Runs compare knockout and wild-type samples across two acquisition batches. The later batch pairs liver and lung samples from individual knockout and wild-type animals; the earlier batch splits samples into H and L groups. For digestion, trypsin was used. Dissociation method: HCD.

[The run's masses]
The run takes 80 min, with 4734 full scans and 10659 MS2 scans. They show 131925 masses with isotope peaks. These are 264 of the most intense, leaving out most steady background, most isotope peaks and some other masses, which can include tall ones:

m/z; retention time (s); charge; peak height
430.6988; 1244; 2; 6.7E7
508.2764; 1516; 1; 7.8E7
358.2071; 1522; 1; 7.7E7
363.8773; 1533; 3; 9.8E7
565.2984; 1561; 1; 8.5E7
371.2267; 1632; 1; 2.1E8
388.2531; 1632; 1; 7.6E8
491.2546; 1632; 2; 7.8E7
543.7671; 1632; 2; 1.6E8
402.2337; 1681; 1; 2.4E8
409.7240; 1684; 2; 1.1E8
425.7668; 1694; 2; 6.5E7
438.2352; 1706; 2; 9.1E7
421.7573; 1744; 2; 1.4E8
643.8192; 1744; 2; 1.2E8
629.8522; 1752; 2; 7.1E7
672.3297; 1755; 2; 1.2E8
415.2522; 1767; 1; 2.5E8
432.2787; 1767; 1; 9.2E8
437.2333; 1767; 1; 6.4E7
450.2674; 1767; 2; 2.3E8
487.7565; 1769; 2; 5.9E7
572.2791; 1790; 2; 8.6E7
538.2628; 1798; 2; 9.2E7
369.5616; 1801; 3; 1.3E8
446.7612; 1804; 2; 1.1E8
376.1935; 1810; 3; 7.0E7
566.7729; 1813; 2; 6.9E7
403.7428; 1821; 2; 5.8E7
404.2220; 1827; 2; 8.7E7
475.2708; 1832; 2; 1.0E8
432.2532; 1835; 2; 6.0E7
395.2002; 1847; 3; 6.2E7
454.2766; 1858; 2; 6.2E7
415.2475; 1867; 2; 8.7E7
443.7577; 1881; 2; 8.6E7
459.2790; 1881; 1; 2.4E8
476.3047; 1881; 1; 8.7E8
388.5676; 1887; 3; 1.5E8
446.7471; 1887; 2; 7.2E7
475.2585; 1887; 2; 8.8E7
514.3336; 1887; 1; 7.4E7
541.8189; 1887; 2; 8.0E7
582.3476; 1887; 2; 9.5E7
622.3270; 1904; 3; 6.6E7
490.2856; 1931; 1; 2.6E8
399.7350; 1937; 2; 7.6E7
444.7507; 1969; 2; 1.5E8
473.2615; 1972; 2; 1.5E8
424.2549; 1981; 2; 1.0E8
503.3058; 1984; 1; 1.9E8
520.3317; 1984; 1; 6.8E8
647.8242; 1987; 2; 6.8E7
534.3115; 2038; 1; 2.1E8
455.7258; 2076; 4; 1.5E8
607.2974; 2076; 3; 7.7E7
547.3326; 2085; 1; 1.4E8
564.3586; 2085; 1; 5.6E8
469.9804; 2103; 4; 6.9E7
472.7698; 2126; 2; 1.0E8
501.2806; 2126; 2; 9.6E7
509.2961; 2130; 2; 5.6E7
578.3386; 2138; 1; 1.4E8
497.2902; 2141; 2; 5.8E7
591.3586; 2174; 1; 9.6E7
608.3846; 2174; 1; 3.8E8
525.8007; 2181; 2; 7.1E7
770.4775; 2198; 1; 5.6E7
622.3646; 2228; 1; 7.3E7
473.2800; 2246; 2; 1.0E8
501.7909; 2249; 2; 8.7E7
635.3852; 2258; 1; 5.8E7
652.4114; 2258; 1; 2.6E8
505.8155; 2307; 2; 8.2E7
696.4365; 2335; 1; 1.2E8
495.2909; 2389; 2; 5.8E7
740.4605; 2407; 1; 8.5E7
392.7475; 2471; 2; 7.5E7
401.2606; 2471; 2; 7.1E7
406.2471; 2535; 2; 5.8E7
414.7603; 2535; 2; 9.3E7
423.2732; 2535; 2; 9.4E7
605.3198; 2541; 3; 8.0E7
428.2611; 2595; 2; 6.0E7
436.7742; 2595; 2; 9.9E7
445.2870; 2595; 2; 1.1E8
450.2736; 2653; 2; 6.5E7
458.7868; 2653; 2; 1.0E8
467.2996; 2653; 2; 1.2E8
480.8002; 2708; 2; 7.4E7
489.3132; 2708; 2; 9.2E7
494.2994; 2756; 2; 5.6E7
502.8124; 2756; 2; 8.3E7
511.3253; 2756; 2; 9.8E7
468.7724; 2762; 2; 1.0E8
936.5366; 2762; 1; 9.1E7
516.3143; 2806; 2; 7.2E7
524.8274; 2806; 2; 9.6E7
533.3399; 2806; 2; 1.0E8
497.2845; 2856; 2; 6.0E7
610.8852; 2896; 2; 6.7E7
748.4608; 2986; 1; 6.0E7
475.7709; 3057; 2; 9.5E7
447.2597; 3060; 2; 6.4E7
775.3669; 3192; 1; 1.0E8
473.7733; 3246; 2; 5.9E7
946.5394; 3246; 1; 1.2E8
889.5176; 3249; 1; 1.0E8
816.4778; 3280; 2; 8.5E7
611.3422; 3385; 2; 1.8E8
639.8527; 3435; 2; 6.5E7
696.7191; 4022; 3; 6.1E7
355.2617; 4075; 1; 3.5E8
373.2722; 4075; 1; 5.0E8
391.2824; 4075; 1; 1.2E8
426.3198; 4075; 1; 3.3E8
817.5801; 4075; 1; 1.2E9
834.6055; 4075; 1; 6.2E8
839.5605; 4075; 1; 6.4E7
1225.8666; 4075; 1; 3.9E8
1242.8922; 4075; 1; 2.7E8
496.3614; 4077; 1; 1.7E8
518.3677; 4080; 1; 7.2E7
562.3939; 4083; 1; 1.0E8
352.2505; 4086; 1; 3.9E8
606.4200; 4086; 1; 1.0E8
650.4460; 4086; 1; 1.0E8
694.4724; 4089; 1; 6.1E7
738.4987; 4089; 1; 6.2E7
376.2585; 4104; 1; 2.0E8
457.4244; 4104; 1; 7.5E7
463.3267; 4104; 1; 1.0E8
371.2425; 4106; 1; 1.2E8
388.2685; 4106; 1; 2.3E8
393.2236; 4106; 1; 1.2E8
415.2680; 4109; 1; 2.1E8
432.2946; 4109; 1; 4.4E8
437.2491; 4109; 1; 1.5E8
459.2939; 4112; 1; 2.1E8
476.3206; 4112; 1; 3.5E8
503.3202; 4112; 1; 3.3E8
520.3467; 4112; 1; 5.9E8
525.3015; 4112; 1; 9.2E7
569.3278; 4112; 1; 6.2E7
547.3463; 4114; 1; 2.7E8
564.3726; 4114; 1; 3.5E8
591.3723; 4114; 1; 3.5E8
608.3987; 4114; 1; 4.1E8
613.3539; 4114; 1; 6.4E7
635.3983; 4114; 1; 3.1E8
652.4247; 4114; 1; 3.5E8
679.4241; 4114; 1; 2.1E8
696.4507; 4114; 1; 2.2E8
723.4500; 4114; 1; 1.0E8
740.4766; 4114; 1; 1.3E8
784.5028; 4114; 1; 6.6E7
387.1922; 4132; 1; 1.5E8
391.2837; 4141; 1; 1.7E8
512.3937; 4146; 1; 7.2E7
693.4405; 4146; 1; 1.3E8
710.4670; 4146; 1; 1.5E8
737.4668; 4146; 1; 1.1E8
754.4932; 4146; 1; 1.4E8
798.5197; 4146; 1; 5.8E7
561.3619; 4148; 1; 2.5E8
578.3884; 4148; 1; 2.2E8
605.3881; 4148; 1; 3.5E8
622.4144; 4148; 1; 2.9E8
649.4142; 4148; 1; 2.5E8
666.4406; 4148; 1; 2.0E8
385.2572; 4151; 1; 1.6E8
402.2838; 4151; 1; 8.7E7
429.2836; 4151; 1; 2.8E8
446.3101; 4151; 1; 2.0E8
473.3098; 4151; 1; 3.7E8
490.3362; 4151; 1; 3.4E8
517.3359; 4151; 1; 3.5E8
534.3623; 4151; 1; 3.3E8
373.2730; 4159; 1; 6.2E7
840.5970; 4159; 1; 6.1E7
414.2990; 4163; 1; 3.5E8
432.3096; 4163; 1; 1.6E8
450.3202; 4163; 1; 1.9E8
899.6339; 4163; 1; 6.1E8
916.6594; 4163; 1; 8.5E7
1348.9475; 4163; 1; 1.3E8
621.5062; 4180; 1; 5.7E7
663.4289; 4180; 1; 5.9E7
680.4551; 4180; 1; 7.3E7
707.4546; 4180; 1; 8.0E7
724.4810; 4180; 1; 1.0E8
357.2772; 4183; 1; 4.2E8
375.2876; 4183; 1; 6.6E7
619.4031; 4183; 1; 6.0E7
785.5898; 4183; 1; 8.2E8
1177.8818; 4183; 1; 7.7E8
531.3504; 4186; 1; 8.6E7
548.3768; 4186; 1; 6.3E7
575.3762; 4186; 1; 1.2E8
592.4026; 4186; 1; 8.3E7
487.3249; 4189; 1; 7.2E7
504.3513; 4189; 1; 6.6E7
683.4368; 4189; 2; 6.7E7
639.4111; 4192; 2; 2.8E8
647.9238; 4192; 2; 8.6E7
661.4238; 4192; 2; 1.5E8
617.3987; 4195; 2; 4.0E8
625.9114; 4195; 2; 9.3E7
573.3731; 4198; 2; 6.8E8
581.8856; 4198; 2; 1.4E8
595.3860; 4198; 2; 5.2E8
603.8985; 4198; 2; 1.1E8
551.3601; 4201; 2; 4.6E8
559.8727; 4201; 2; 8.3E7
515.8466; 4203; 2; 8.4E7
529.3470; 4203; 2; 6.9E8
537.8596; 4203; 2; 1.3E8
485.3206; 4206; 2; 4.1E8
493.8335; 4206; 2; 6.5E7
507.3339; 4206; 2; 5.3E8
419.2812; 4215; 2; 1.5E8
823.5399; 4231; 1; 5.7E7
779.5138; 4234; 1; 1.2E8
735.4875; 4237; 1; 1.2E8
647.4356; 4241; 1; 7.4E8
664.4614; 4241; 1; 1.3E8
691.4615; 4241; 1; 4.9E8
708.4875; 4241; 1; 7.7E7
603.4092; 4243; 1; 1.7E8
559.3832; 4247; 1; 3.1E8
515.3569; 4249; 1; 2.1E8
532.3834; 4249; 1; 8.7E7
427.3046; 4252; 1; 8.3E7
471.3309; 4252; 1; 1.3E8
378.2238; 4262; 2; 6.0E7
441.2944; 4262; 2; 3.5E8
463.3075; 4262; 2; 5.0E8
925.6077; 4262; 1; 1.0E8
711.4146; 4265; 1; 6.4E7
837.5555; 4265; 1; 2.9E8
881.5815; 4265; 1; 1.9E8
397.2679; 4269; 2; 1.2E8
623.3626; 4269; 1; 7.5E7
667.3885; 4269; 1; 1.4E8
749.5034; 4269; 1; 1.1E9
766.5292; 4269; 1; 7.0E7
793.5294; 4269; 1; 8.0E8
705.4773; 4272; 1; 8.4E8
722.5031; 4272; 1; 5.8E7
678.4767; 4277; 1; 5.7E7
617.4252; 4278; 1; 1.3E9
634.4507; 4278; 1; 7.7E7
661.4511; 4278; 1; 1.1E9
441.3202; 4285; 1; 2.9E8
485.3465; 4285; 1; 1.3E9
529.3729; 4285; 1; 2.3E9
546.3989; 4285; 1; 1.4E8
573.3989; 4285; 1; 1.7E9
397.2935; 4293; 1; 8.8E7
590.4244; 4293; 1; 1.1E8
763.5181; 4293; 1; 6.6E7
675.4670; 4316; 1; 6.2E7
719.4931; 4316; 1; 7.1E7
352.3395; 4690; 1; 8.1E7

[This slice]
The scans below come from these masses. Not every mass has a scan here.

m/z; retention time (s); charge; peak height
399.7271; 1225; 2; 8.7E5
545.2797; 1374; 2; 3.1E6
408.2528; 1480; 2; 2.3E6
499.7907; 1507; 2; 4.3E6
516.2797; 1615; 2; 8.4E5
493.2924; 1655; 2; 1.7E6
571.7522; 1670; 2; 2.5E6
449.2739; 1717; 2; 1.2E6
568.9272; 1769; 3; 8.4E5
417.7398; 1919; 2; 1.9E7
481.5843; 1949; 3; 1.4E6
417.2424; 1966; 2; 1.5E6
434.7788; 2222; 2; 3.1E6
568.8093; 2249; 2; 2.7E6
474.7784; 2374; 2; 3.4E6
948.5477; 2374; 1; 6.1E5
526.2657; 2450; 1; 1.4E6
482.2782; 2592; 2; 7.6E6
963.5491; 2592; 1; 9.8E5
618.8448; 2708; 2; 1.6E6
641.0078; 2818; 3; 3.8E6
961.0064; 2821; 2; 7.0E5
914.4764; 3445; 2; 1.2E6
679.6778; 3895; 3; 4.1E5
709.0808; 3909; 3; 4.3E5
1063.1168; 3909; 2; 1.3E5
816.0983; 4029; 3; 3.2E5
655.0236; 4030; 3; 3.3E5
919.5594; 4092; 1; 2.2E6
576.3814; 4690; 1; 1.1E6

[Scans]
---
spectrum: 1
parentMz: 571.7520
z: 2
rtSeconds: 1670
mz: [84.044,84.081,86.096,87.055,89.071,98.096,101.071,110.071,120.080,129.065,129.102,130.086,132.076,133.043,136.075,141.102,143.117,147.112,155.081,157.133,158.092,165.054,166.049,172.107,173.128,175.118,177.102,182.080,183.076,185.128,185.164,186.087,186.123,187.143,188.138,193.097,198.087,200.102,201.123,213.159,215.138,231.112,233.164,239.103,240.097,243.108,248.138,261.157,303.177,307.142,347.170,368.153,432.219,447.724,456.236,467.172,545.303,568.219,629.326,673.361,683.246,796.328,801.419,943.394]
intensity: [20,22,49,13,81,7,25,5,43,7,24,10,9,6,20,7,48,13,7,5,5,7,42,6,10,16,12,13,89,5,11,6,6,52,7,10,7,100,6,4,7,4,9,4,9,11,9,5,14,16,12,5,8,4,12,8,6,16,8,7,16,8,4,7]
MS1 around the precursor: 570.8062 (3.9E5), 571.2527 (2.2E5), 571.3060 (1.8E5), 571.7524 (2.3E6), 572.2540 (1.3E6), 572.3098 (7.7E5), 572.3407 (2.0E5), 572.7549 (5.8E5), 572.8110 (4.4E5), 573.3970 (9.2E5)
Annotated peaks: 147.112 = y1, 307.142 = y2, 467.172 = y3, 568.219 = y4, 683.246 = y5, 796.328 = y6, 943.394 = y7, 200.102 = b2, 347.170 = b3, 129.102 = y1-18, 130.086 = y1-17, 183.076 = b2-17, 172.107 = a2, 84.044 = immonium Q-17, 84.081 = immonium K-17, 86.096 = immonium L/I, 101.071 = immonium Q, 120.080 = immonium F, 133.043 = immonium C(cam)
Best match: AQFLDTC[+57.0215]C[+57.0215]K, probability 99%

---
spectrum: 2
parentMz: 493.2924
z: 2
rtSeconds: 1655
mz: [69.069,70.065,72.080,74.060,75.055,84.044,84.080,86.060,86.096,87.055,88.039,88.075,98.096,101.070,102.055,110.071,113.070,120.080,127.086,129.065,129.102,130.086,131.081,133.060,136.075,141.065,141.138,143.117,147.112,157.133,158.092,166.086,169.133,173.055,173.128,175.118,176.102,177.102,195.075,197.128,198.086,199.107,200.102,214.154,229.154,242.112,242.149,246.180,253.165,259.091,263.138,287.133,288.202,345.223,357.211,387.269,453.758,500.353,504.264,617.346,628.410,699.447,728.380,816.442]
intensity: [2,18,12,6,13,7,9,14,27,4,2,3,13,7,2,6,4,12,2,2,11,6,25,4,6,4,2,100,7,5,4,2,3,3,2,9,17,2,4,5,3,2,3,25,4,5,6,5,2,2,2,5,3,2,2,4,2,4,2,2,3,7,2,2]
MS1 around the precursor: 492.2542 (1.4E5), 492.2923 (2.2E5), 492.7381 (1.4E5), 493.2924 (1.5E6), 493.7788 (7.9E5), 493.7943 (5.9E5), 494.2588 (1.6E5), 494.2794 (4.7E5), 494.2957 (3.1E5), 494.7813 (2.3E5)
Annotated peaks: 175.118 = y1, 288.202 = y2, 387.269 = y3, 500.353 = y4, 628.410 = y5, 699.447 = y6, 287.133 = b2, 158.092 = y1-17, 131.081 = a1, 72.080 = immonium V, 74.060 = immonium T, 84.044 = immonium Q-17, 86.096 = immonium L/I, 101.070 = immonium Q
Best match: [+57.0215]-TQAQIVLR, probability 75%

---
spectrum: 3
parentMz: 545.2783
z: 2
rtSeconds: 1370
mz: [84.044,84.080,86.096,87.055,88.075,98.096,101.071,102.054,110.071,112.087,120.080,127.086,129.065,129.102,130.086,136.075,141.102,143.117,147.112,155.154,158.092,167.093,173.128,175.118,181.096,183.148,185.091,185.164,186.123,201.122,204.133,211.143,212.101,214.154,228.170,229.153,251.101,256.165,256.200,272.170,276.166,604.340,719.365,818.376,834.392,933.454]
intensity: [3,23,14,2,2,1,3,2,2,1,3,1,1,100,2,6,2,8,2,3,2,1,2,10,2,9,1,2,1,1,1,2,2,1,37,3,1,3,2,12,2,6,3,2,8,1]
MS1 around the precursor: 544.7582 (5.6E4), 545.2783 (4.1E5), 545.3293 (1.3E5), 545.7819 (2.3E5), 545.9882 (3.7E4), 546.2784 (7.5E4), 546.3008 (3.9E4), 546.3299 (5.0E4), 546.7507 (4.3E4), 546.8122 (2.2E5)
Annotated peaks: 175.118 = y1, 276.166 = y2, 604.340 = y5, 719.365 = y6, 834.392 = y7, 933.454 = y8, 256.165 = b2, 158.092 = y1-17, 129.102 = a1, 228.170 = a2, 86.096 = immonium L/I, 87.055 = immonium N, 112.087 = immonium R-17
Best match: [+57.0215]-VVDDTNITR, probability 75%

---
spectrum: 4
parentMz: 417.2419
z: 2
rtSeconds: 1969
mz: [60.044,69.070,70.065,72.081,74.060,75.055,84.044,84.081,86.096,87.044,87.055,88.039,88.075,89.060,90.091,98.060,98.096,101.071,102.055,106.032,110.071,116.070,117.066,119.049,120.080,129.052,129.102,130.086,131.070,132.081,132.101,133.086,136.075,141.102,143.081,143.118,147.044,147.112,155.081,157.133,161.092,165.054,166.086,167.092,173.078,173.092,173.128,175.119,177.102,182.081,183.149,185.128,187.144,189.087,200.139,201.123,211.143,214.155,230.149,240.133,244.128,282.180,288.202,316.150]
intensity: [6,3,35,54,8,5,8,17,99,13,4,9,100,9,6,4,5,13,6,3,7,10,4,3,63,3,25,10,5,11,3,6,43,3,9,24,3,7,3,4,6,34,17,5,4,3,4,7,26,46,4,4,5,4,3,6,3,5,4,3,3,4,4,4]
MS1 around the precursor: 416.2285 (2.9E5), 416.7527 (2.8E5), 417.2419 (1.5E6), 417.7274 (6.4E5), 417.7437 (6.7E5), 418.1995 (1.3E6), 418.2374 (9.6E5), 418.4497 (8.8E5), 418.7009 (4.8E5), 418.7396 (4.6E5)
Annotated peaks: none
Best match: no peptide assigned

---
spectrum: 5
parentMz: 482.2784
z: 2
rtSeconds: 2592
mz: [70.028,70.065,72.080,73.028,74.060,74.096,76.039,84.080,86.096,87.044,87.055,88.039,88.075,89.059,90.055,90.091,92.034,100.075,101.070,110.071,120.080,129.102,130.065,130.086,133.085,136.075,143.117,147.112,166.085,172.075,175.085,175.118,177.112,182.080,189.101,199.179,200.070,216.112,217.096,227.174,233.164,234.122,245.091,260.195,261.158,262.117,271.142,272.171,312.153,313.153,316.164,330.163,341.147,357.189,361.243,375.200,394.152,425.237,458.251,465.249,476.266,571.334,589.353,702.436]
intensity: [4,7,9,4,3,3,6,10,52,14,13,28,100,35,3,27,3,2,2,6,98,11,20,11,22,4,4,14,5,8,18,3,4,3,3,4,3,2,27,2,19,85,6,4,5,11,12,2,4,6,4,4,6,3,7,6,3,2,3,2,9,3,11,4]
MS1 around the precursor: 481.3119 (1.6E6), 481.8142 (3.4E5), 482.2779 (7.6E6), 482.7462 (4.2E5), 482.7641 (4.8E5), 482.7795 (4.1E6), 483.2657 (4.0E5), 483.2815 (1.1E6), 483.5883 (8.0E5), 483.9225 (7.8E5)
Annotated peaks: 147.112 = y1, 260.195 = y2, 361.243 = y3, 476.266 = y4, 589.353 = y5, 702.436 = y6, 262.117 = b2, 375.200 = b3, 129.102 = y1-18, 130.086 = y1-17, 245.091 = b2-17, 357.189 = b3-18, 87.055 = a1, 234.122 = a2, 199.179 = internal LL-28, 227.174 = internal LL, 233.164 = internal FL-28, 261.158 = internal FL, 312.153 = internal LDT-18, 330.163 = internal LDT, 74.060 = immonium T, 84.080 = immonium K-17, 86.096 = immonium L/I, 88.039 = immonium D, 120.080 = immonium F
Best match: NFLLDTLK, probability 95%

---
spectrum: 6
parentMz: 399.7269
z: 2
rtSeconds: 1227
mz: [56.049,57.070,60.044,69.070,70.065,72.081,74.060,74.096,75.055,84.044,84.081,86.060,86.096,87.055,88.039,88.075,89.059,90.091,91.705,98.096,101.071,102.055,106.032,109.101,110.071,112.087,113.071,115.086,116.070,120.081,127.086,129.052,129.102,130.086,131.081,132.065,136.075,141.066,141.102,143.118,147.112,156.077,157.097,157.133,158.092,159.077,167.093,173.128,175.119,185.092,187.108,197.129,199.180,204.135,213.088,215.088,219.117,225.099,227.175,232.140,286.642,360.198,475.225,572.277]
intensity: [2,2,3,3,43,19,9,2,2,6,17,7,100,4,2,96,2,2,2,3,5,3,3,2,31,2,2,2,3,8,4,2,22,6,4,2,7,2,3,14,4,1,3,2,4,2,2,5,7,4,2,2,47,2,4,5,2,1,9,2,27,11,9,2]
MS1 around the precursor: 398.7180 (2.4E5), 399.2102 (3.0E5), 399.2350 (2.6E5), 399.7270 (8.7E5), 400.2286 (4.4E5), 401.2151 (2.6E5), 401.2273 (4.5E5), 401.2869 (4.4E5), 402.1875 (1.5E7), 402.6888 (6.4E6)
Annotated peaks: 175.119 = y1, 232.140 = y2, 360.198 = y3, 475.225 = y4, 572.277 = y5, 286.642 = y5^2, 227.175 = b2, 158.092 = y1-17, 199.180 = a2, 185.092 = internal PD-28, 213.088 = internal PD, 70.065 = immonium P, 84.044 = immonium Q-17, 86.096 = immonium L/I, 88.039 = immonium D, 101.071 = immonium Q, 112.087 = immonium R-17
Best match: ILPDQGR, probability 60%

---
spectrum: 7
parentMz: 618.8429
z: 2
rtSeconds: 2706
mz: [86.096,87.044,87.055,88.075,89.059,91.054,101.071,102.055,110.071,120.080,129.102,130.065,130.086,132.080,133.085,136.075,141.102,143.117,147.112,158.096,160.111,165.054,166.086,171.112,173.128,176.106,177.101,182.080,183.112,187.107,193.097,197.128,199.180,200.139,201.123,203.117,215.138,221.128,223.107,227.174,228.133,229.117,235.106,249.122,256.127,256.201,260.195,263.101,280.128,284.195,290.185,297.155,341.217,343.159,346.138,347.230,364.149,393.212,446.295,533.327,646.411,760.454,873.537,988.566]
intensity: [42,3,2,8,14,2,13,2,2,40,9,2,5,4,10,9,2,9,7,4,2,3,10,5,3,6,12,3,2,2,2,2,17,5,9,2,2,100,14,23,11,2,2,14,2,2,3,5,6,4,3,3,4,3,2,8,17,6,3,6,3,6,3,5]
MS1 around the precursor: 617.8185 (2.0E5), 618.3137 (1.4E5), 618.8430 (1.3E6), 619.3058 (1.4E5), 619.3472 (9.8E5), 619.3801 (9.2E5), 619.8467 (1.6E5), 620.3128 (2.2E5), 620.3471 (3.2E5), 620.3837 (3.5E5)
Annotated peaks: 147.112 = y1, 260.195 = y2, 347.230 = y3, 446.295 = y4, 533.327 = y5, 646.411 = y6, 760.454 = y7, 873.537 = y8, 988.566 = y9, 249.122 = b2, 364.149 = b3, 129.102 = y1-18, 130.086 = y1-17, 346.138 = b3-18, 221.128 = a2, 173.128 = internal LS-28, 183.112 = internal LS-18, 187.107 = internal SV, 200.139 = internal IN-28, 201.123 = internal LS, 228.133 = internal IN, 229.117 = internal DI, 235.106 = internal FD-28, 263.101 = internal FD, 341.217 = internal INL, 343.159 = internal DIN, 86.096 = immonium L/I, 87.055 = immonium N, 120.080 = immonium F
Best match: TFDINLSVSLK, probability 99%

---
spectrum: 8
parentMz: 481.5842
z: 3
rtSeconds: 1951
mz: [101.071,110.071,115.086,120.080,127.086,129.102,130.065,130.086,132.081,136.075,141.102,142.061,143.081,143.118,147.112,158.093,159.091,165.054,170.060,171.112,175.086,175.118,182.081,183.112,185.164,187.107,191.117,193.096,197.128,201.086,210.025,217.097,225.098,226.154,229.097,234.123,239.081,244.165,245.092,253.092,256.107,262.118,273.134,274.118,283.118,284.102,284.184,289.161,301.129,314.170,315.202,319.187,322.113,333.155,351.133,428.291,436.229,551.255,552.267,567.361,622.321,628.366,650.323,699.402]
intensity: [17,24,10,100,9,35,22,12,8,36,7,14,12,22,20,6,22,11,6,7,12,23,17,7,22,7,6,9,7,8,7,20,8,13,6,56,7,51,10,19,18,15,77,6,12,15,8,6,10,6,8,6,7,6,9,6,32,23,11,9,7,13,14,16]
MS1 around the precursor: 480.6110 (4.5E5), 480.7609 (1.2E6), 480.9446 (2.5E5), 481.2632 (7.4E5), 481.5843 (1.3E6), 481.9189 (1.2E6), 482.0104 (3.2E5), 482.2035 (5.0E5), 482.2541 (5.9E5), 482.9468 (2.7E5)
Annotated peaks: 175.118 = y1, 289.161 = y2, 436.229 = y3, 551.255 = y4, 650.323 = y5, 158.093 = y1-17, 185.164 = a2, 101.071 = immonium Q, 110.071 = immonium H, 120.080 = immonium F
Best match: VIDHSIQVDFNR, probability 95%

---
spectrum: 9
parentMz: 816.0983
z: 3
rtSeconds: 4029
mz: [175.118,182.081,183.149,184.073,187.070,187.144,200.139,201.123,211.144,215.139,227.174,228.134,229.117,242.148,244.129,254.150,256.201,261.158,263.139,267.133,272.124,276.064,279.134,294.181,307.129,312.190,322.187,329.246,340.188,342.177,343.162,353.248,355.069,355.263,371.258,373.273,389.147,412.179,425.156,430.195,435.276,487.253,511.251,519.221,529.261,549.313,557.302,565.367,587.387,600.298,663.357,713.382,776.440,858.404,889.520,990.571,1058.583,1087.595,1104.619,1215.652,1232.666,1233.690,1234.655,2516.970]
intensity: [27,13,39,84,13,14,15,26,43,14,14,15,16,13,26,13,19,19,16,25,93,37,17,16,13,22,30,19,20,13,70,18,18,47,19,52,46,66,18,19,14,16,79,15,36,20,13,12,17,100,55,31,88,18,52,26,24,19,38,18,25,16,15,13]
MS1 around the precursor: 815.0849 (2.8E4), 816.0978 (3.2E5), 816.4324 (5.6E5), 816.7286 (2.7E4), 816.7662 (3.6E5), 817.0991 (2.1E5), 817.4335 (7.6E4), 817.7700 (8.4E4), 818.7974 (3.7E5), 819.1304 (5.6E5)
Annotated peaks: 175.118 = y1, 322.187 = y2, 435.276 = y3, 549.313 = y4, 663.357 = y5, 776.440 = y6, 889.520 = y7, 990.571 = y8, 1104.619 = y9, 1232.666 = y10, 272.124 = b2, 343.162 = b3, 430.195 = b4, 529.261 = b5, 600.298 = b6, 713.382 = b7, 1087.595 = y9-17, 1215.652 = y10-17, 412.179 = b4-18, 511.251 = b5-18, 244.129 = a2, 187.070 = internal DA, 187.144 = internal TI-28, 200.139 = internal IN-28, 201.123 = internal DI-28, 215.139 = internal TI, 227.174 = internal LL, 228.134 = internal IN, 229.117 = internal DI, 242.148 = internal IQ, 261.158 = internal LF, 276.064 = internal C[+57.0215]D, 342.177 = internal INN, 389.147 = internal LC[+57.0215]D
Best match: [+57.0215]-VDASVALLC[+57.0215]DIQNTIINNLFR, probability 75%

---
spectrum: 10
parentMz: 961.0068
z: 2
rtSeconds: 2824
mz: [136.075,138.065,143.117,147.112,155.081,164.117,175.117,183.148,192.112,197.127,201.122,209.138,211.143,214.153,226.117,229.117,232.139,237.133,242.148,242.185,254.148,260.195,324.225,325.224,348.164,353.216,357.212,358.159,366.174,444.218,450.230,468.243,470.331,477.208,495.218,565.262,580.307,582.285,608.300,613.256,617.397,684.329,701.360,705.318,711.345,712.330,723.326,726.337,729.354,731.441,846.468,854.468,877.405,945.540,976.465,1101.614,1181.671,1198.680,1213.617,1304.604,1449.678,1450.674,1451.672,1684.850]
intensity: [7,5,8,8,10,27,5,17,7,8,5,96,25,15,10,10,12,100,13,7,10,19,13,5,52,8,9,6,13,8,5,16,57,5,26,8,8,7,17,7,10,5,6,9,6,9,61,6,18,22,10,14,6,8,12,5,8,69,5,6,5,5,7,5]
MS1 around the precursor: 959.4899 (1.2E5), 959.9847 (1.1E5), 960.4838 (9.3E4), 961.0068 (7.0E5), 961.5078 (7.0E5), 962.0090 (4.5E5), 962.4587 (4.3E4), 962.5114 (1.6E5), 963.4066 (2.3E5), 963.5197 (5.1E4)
Annotated peaks: 147.112 = y1, 260.195 = y2, 470.331 = y4, 617.397 = y5, 731.441 = y6, 846.468 = y7, 945.540 = y8, 1101.614 = y10, 1198.680 = y11, 237.133 = b2, 366.174 = b3, 495.218 = b4, 608.300 = b5, 723.326 = b6, 877.405 = b8, 976.465 = b9, 1304.604 = b12, 1451.672 = b13, 726.337 = b13^2, 242.185 = y2-18, 348.164 = b3-18, 477.208 = b4-18, 705.318 = b6-18, 209.138 = a2, 580.307 = a5, 155.081 = internal PG, 183.148 = internal PL-28, 201.122 = internal VE-28, 211.143 = internal PL, 229.117 = internal VE, 254.148 = internal PGV, 324.225 = internal PLL, 353.216 = internal PGVV, 358.159 = internal VEE, 468.243 = internal PGVVD, 582.285 = internal PGVVDN
Best match: HVEELDPGVVDNFPLLK, probability 99%

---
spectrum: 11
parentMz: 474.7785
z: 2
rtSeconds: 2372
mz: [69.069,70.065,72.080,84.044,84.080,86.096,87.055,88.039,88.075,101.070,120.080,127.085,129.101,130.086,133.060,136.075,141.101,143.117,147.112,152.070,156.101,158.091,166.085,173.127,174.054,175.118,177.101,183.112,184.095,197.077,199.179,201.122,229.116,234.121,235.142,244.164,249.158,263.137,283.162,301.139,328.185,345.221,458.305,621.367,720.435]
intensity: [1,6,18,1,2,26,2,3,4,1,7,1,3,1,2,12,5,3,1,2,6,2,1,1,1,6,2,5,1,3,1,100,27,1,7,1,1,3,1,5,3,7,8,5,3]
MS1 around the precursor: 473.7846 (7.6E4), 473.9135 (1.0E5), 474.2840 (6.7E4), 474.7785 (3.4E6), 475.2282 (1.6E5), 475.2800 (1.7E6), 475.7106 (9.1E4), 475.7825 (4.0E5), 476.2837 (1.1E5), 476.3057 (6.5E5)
Annotated peaks: 175.118 = y1, 345.221 = y3, 458.305 = y4, 621.367 = y5, 720.435 = y6, 229.116 = b2, 328.185 = b3, 158.091 = y1-17, 88.039 = a1, 201.122 = a2, 235.142 = internal VY-28, 263.137 = internal VY, 72.080 = immonium V, 86.096 = immonium L/I, 136.075 = immonium Y
Best match: DIVYIGLR, probability 98%

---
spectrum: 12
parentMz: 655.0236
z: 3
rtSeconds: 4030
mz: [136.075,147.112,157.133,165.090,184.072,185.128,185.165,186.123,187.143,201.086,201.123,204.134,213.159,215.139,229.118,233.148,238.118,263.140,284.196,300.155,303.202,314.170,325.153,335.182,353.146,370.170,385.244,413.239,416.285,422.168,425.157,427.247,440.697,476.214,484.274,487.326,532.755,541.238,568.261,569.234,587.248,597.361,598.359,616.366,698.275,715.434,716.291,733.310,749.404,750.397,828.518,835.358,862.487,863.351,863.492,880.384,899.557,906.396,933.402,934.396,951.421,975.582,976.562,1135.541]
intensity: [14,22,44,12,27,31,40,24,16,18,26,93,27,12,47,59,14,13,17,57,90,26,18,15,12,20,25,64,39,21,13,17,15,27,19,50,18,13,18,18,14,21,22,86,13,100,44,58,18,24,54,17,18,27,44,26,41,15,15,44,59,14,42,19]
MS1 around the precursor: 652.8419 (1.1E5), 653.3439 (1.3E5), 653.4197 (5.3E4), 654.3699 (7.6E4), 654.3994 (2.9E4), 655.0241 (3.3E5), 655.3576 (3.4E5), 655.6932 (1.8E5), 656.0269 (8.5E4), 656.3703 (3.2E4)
Annotated peaks: 147.112 = y1, 204.134 = y2, 303.202 = y3, 416.285 = y4, 487.326 = y5, 616.366 = y6, 715.434 = y7, 828.518 = y8, 899.557 = y9, 370.170 = b4, 733.310 = b7, 880.384 = b8, 951.421 = b9, 1135.541 = b11, 186.123 = y2-18, 598.359 = y6-18, 933.402 = b9-18, 284.196 = internal AIV, 300.155 = internal VEA, 314.170 = internal EAL, 413.239 = internal AIVE
Best match: [+57.0215]-GPGTSFEFALAIVEALVGK, probability 70%

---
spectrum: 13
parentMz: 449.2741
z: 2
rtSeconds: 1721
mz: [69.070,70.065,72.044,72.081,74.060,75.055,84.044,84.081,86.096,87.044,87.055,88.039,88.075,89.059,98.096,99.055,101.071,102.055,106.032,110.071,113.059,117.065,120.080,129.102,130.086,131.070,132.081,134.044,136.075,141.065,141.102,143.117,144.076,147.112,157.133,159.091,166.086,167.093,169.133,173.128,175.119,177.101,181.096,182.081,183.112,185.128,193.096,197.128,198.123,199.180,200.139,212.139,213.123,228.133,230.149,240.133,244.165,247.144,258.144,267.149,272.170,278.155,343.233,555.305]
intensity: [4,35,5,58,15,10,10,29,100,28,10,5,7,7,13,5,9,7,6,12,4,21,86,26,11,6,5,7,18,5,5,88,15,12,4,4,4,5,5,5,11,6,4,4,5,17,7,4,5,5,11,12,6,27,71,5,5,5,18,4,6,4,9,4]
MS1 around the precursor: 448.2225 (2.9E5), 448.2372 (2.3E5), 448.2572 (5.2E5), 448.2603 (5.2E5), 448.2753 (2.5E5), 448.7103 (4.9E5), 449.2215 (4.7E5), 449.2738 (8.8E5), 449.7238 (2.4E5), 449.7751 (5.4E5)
Annotated peaks: none
Best match: not identified

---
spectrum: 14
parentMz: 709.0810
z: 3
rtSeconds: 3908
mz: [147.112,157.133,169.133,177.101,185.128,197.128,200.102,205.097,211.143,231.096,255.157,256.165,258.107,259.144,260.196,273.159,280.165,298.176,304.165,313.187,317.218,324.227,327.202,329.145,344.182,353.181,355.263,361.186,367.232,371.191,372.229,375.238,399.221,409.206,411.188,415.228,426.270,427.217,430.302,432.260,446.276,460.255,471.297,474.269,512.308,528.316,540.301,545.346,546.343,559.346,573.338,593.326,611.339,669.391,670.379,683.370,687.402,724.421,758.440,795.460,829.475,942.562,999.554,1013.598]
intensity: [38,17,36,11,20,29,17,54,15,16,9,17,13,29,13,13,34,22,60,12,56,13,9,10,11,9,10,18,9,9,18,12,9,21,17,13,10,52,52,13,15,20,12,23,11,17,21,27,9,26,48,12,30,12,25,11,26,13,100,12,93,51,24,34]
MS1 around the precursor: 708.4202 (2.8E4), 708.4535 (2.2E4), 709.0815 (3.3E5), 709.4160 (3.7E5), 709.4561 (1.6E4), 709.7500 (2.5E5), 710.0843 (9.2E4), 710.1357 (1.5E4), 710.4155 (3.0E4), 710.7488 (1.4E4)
Annotated peaks: 147.112 = y1, 260.196 = y2, 317.218 = y3, 430.302 = y4, 559.346 = y5, 687.402 = y6, 758.440 = y7, 829.475 = y8, 942.562 = y9, 1013.598 = y10, 205.097 = b2, 304.165 = b3, 460.255 = b5, 573.338 = b6, 999.554 = b10, 669.391 = y6-18, 177.101 = a2, 432.260 = a5, 545.346 = a6, 157.133 = internal IA-28, 169.133 = internal PV-28, 185.128 = internal IA, 197.128 = internal PV, 200.102 = internal AQ, 211.143 = internal IP, 231.096 = internal TE, 256.165 = internal GVV, 258.107 = internal QE, 280.165 = internal PVT-18, 298.176 = internal PVT, 313.187 = internal GVVG, 327.202 = internal ALAA, 329.145 = internal AQE, 344.182 = internal TEI, 353.181 = internal QEL-18, 367.232 = internal VGIP, 371.191 = internal QEL, 427.217 = internal PVTE, 540.301 = internal PVTEI, 611.339 = internal PVTEIA
Best match: FGVVGIPVTEIALAAQELGIK, probability 99%

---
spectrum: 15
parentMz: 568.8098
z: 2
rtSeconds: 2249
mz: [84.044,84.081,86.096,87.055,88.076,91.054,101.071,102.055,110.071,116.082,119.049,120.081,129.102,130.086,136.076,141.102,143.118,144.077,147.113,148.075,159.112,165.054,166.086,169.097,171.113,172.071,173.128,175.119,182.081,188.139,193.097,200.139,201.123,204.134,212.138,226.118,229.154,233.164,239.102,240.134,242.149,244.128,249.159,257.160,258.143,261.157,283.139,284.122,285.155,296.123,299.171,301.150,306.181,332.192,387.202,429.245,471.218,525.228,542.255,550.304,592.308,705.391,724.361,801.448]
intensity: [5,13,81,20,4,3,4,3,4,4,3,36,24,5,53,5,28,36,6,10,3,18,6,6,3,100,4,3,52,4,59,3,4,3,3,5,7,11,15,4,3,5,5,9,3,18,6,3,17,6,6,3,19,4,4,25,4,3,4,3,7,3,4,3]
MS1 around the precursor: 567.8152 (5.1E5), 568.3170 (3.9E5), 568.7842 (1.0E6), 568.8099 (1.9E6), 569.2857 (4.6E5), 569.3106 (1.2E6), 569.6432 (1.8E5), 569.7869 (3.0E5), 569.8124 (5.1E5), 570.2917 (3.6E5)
Annotated peaks: 147.113 = y1, 332.192 = y3, 429.245 = y4, 592.308 = y5, 705.391 = y6, 171.113 = b1, 129.102 = y1-18, 130.086 = y1-17, 257.160 = y2-18, 258.143 = y2-17, 143.118 = a1, 283.139 = internal PGQ, 84.044 = immonium Q-17, 84.081 = immonium K-17, 86.096 = immonium L/I, 87.055 = immonium N, 101.071 = immonium Q, 120.081 = immonium F, 136.076 = immonium Y
Best match: [+57.0215]-IFNLYPGQK, probability 70%

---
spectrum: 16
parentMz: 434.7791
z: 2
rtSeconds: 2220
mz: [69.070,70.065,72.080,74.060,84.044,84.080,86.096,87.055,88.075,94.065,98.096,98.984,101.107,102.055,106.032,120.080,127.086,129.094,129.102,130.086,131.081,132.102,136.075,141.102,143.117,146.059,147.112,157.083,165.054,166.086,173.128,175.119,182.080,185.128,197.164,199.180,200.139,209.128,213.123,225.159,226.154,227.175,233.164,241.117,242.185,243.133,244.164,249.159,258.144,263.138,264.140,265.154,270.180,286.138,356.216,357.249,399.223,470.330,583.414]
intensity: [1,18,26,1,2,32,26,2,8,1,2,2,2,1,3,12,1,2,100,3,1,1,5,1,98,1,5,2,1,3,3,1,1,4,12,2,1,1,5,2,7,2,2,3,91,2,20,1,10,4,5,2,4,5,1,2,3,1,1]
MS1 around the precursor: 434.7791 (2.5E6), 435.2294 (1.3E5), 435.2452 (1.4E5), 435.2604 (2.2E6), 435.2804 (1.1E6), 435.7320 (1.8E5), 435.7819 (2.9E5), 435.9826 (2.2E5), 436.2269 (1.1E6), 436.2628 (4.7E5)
Annotated peaks: 147.112 = y1, 244.164 = y2, 357.249 = y3, 470.330 = y4, 583.414 = y5, 286.138 = b2, 399.223 = b3, 130.086 = y1-17, 226.154 = y2-18, 129.102 = a1, 258.144 = a2, 356.216 = internal ELL, 70.065 = immonium P, 72.080 = immonium V, 84.044 = immonium E-18, 84.080 = immonium K-17, 86.096 = immonium L/I, 101.107 = immonium K, 102.055 = immonium E
Best match: [+57.0215]-VELLLPK, probability 70%

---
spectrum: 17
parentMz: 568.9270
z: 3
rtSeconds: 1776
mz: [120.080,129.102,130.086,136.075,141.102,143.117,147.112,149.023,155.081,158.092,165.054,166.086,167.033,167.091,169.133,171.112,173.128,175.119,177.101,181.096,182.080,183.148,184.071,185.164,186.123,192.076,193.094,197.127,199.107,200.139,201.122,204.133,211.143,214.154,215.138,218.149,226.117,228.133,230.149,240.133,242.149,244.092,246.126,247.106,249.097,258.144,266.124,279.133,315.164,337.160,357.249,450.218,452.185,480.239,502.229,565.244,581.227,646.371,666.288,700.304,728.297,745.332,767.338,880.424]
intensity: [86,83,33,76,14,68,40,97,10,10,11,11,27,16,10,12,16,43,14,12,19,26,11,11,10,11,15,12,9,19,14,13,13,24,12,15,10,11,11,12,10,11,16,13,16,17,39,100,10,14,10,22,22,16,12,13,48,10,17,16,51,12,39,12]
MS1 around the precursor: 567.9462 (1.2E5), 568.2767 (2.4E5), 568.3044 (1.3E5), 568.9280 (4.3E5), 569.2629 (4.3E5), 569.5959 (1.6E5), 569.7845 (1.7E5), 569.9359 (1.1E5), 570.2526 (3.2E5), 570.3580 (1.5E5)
Annotated peaks: 147.112 = y1, 450.218 = y4, 565.244 = y5, 666.288 = y6, 767.338 = y7, 880.424 = y8, 266.124 = b2, 337.160 = b3, 452.185 = b4, 581.227 = b5, 728.297 = b6, 129.102 = y1-18, 130.086 = y1-17, 258.144 = y2-18, 480.239 = y9-18^2, 700.304 = a6, 120.080 = immonium F
Best match: [+57.0215]-AHADEFPLTTDSSEK, probability 60%; AH[+57.0215]ADEFPLTTDSSEK, probability 15%
The doubt is over which residue is modified.

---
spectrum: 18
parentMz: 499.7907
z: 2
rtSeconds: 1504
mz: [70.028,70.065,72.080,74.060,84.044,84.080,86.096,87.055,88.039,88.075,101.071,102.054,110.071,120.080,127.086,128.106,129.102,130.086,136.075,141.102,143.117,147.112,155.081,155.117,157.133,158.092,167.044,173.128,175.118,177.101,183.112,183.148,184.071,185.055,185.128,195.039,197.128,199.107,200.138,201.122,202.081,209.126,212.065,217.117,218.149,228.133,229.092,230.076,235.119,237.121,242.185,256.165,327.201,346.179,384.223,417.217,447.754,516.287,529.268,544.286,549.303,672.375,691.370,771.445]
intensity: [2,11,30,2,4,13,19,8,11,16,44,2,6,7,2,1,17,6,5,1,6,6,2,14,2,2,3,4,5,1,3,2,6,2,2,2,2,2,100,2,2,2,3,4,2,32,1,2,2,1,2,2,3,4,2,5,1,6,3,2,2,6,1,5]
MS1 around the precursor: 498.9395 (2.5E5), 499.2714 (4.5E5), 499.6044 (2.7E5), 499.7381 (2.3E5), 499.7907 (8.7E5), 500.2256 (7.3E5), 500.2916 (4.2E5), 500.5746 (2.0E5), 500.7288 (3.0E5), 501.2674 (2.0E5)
Annotated peaks: 175.118 = y1, 346.179 = y4, 417.217 = y5, 516.287 = y6, 672.375 = y8, 771.445 = y9, 228.133 = b2, 327.201 = b3, 384.223 = b4, 158.092 = y1-17, 101.071 = a1, 200.138 = a2, 256.165 = internal VVG, 72.080 = immonium V
Best match: [+57.0215]-AVVGVVAGGGR, probability 70%

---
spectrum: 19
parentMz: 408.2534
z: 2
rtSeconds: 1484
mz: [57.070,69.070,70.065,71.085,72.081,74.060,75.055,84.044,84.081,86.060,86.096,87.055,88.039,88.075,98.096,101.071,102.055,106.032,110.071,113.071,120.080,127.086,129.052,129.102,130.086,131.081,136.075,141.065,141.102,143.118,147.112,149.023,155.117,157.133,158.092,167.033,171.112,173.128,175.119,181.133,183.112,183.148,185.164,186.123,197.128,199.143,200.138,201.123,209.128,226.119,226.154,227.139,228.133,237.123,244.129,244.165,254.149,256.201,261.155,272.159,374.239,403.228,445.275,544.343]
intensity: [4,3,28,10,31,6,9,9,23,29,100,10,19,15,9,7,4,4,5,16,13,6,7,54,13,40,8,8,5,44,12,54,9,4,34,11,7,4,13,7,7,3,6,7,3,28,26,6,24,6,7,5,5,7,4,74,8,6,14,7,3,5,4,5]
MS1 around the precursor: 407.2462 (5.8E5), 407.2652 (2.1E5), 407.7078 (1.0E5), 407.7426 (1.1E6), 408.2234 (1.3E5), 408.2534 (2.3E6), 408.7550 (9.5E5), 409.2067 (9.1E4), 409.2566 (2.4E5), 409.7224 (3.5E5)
Annotated peaks: 147.112 = y1, 261.155 = y2, 374.239 = y3, 445.275 = y4, 544.343 = y5, 272.159 = b2, 129.102 = y1-18, 130.086 = y1-17, 244.129 = y2-17, 254.149 = b2-18, 131.081 = a1, 244.165 = a2, 72.081 = immonium V, 74.060 = immonium T, 84.081 = immonium K-17, 86.096 = immonium L/I, 87.055 = immonium N
Best match: [+57.0215]-TIVAINK, probability 75%

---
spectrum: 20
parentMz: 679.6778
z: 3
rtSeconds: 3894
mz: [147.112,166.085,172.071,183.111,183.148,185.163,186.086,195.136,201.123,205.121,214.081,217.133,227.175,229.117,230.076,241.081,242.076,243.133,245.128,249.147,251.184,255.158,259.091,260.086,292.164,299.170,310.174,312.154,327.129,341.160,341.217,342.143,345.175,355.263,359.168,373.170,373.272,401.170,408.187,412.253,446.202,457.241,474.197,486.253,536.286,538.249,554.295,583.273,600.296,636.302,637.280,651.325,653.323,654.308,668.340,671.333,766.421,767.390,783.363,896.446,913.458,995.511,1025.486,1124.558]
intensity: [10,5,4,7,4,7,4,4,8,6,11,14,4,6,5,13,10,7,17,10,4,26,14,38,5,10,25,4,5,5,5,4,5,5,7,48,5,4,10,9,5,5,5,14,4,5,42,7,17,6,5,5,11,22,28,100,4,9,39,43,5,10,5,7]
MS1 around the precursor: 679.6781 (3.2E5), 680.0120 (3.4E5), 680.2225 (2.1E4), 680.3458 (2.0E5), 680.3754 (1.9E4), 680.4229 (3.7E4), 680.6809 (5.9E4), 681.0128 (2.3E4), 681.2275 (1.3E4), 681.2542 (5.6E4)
Annotated peaks: 147.112 = y1, 310.174 = y2, 457.241 = y3, 554.295 = y4, 668.340 = y5, 783.363 = y6, 896.446 = y7, 995.511 = y8, 1124.558 = y9, 260.086 = b2, 373.170 = b3, 486.253 = b4, 600.296 = b5, 671.333 = b6, 913.458 = b8, 292.164 = y2-18, 536.286 = y4-18, 242.076 = b2-18, 583.273 = b5-17, 653.323 = b6-18, 654.308 = b6-17, 767.390 = b7-17, 345.175 = a3, 186.086 = internal NA, 201.123 = internal DL-28, 217.133 = internal PF-28, 227.175 = internal LL, 229.117 = internal DL, 230.076 = internal DN, 241.081 = internal EE-18, 243.133 = internal LE, 245.128 = internal PF, 259.091 = internal EE, 299.170 = internal LNA, 327.129 = internal DNP, 341.217 = internal LLN, 359.168 = internal NPF, 408.187 = internal PFY, 412.253 = internal LLNA, 474.197 = internal DNPF
Best match: [+57.0215]-SDLLNALEEVIDNPFYK, probability 75%

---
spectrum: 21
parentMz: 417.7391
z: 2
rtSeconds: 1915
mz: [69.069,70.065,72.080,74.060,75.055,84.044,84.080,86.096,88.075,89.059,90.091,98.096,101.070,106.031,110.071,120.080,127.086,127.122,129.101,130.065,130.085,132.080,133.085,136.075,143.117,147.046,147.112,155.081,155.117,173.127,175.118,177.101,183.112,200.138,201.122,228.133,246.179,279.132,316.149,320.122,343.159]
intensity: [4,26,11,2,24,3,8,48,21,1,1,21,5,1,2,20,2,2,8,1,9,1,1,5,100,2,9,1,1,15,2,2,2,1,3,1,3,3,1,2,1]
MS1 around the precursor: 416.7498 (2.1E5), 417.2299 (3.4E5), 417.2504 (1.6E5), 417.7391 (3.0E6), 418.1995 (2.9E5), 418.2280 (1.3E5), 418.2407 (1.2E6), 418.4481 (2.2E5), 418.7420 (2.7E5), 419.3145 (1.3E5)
Annotated peaks: none
Best match: unknown

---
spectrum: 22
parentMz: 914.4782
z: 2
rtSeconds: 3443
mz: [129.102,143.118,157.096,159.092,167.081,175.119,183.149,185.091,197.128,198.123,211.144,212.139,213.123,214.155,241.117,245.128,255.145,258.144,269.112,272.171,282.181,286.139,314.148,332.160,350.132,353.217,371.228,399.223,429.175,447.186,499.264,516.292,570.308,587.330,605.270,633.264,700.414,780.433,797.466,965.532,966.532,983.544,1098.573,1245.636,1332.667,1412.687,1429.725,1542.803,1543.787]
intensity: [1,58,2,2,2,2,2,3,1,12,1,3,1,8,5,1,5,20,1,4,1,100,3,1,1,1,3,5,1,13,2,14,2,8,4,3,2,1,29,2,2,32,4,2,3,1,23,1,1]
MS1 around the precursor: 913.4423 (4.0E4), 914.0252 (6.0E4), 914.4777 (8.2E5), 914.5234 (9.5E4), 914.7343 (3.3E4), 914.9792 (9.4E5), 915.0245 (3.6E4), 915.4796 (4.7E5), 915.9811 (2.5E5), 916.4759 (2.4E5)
Annotated peaks: 175.119 = y1, 272.171 = y2, 516.292 = y4, 587.330 = y5, 700.414 = y6, 797.466 = y7, 983.544 = y8, 1098.573 = y9, 1245.636 = y10, 1332.667 = y11, 1429.725 = y12, 1542.803 = y13, 286.139 = b2, 399.223 = b3, 255.145 = y2-17, 499.264 = y4-17, 570.308 = y5-17, 780.433 = y7-17, 1412.687 = y12-17, 143.118 = a1, 258.144 = a2, 371.228 = a3, 157.096 = internal PS-28, 167.081 = internal PS-18, 183.149 = internal IP-28, 185.091 = internal PS, 211.144 = internal IP, 245.128 = internal PF, 282.181 = internal PIA, 314.148 = internal PSF-18, 332.160 = internal PSF, 350.132 = internal SFD, 447.186 = internal PSFD, 633.264 = internal PSFDW, 159.092 = immonium W
Best match: [+57.0215]-IDIPSFDWPIAPFPR, probability 75%

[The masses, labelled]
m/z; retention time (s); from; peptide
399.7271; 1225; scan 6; ILPDQGR (uncertain)
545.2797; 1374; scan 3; [+57.0215]-VVDDTNITR (uncertain)
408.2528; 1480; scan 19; [+57.0215]-TIVAINK (uncertain)
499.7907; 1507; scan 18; [+57.0215]-AVVGVVAGGGR (uncertain)
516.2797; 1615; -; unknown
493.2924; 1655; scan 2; [+57.0215]-TQAQIVLR (uncertain)
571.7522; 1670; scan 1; AQFLDTC[+57.0215]C[+57.0215]K
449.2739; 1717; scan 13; unknown
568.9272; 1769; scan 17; [+57.0215]-AHADEFPLTTDSSEK (uncertain)
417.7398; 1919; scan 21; unknown
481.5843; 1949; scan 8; VIDHSIQVDFNR
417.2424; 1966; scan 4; unknown
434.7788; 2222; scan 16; [+57.0215]-VELLLPK (uncertain)
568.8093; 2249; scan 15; [+57.0215]-IFNLYPGQK (uncertain)
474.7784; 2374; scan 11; DIVYIGLR
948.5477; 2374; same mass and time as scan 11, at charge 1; DIVYIGLR
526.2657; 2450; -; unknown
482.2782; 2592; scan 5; NFLLDTLK
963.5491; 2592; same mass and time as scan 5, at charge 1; NFLLDTLK
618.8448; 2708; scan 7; TFDINLSVSLK
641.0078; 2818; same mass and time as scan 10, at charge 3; HVEELDPGVVDNFPLLK
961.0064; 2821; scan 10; HVEELDPGVVDNFPLLK
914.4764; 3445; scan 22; [+57.0215]-IDIPSFDWPIAPFPR (uncertain)
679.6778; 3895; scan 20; [+57.0215]-SDLLNALEEVIDNPFYK (uncertain)
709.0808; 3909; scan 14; FGVVGIPVTEIALAAQELGIK
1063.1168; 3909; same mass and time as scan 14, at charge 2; FGVVGIPVTEIALAAQELGIK
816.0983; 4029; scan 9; [+57.0215]-VDASVALLC[+57.0215]DIQNTIINNLFR (uncertain)
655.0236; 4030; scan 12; [+57.0215]-GPGTSFEFALAIVEALVGK (uncertain)
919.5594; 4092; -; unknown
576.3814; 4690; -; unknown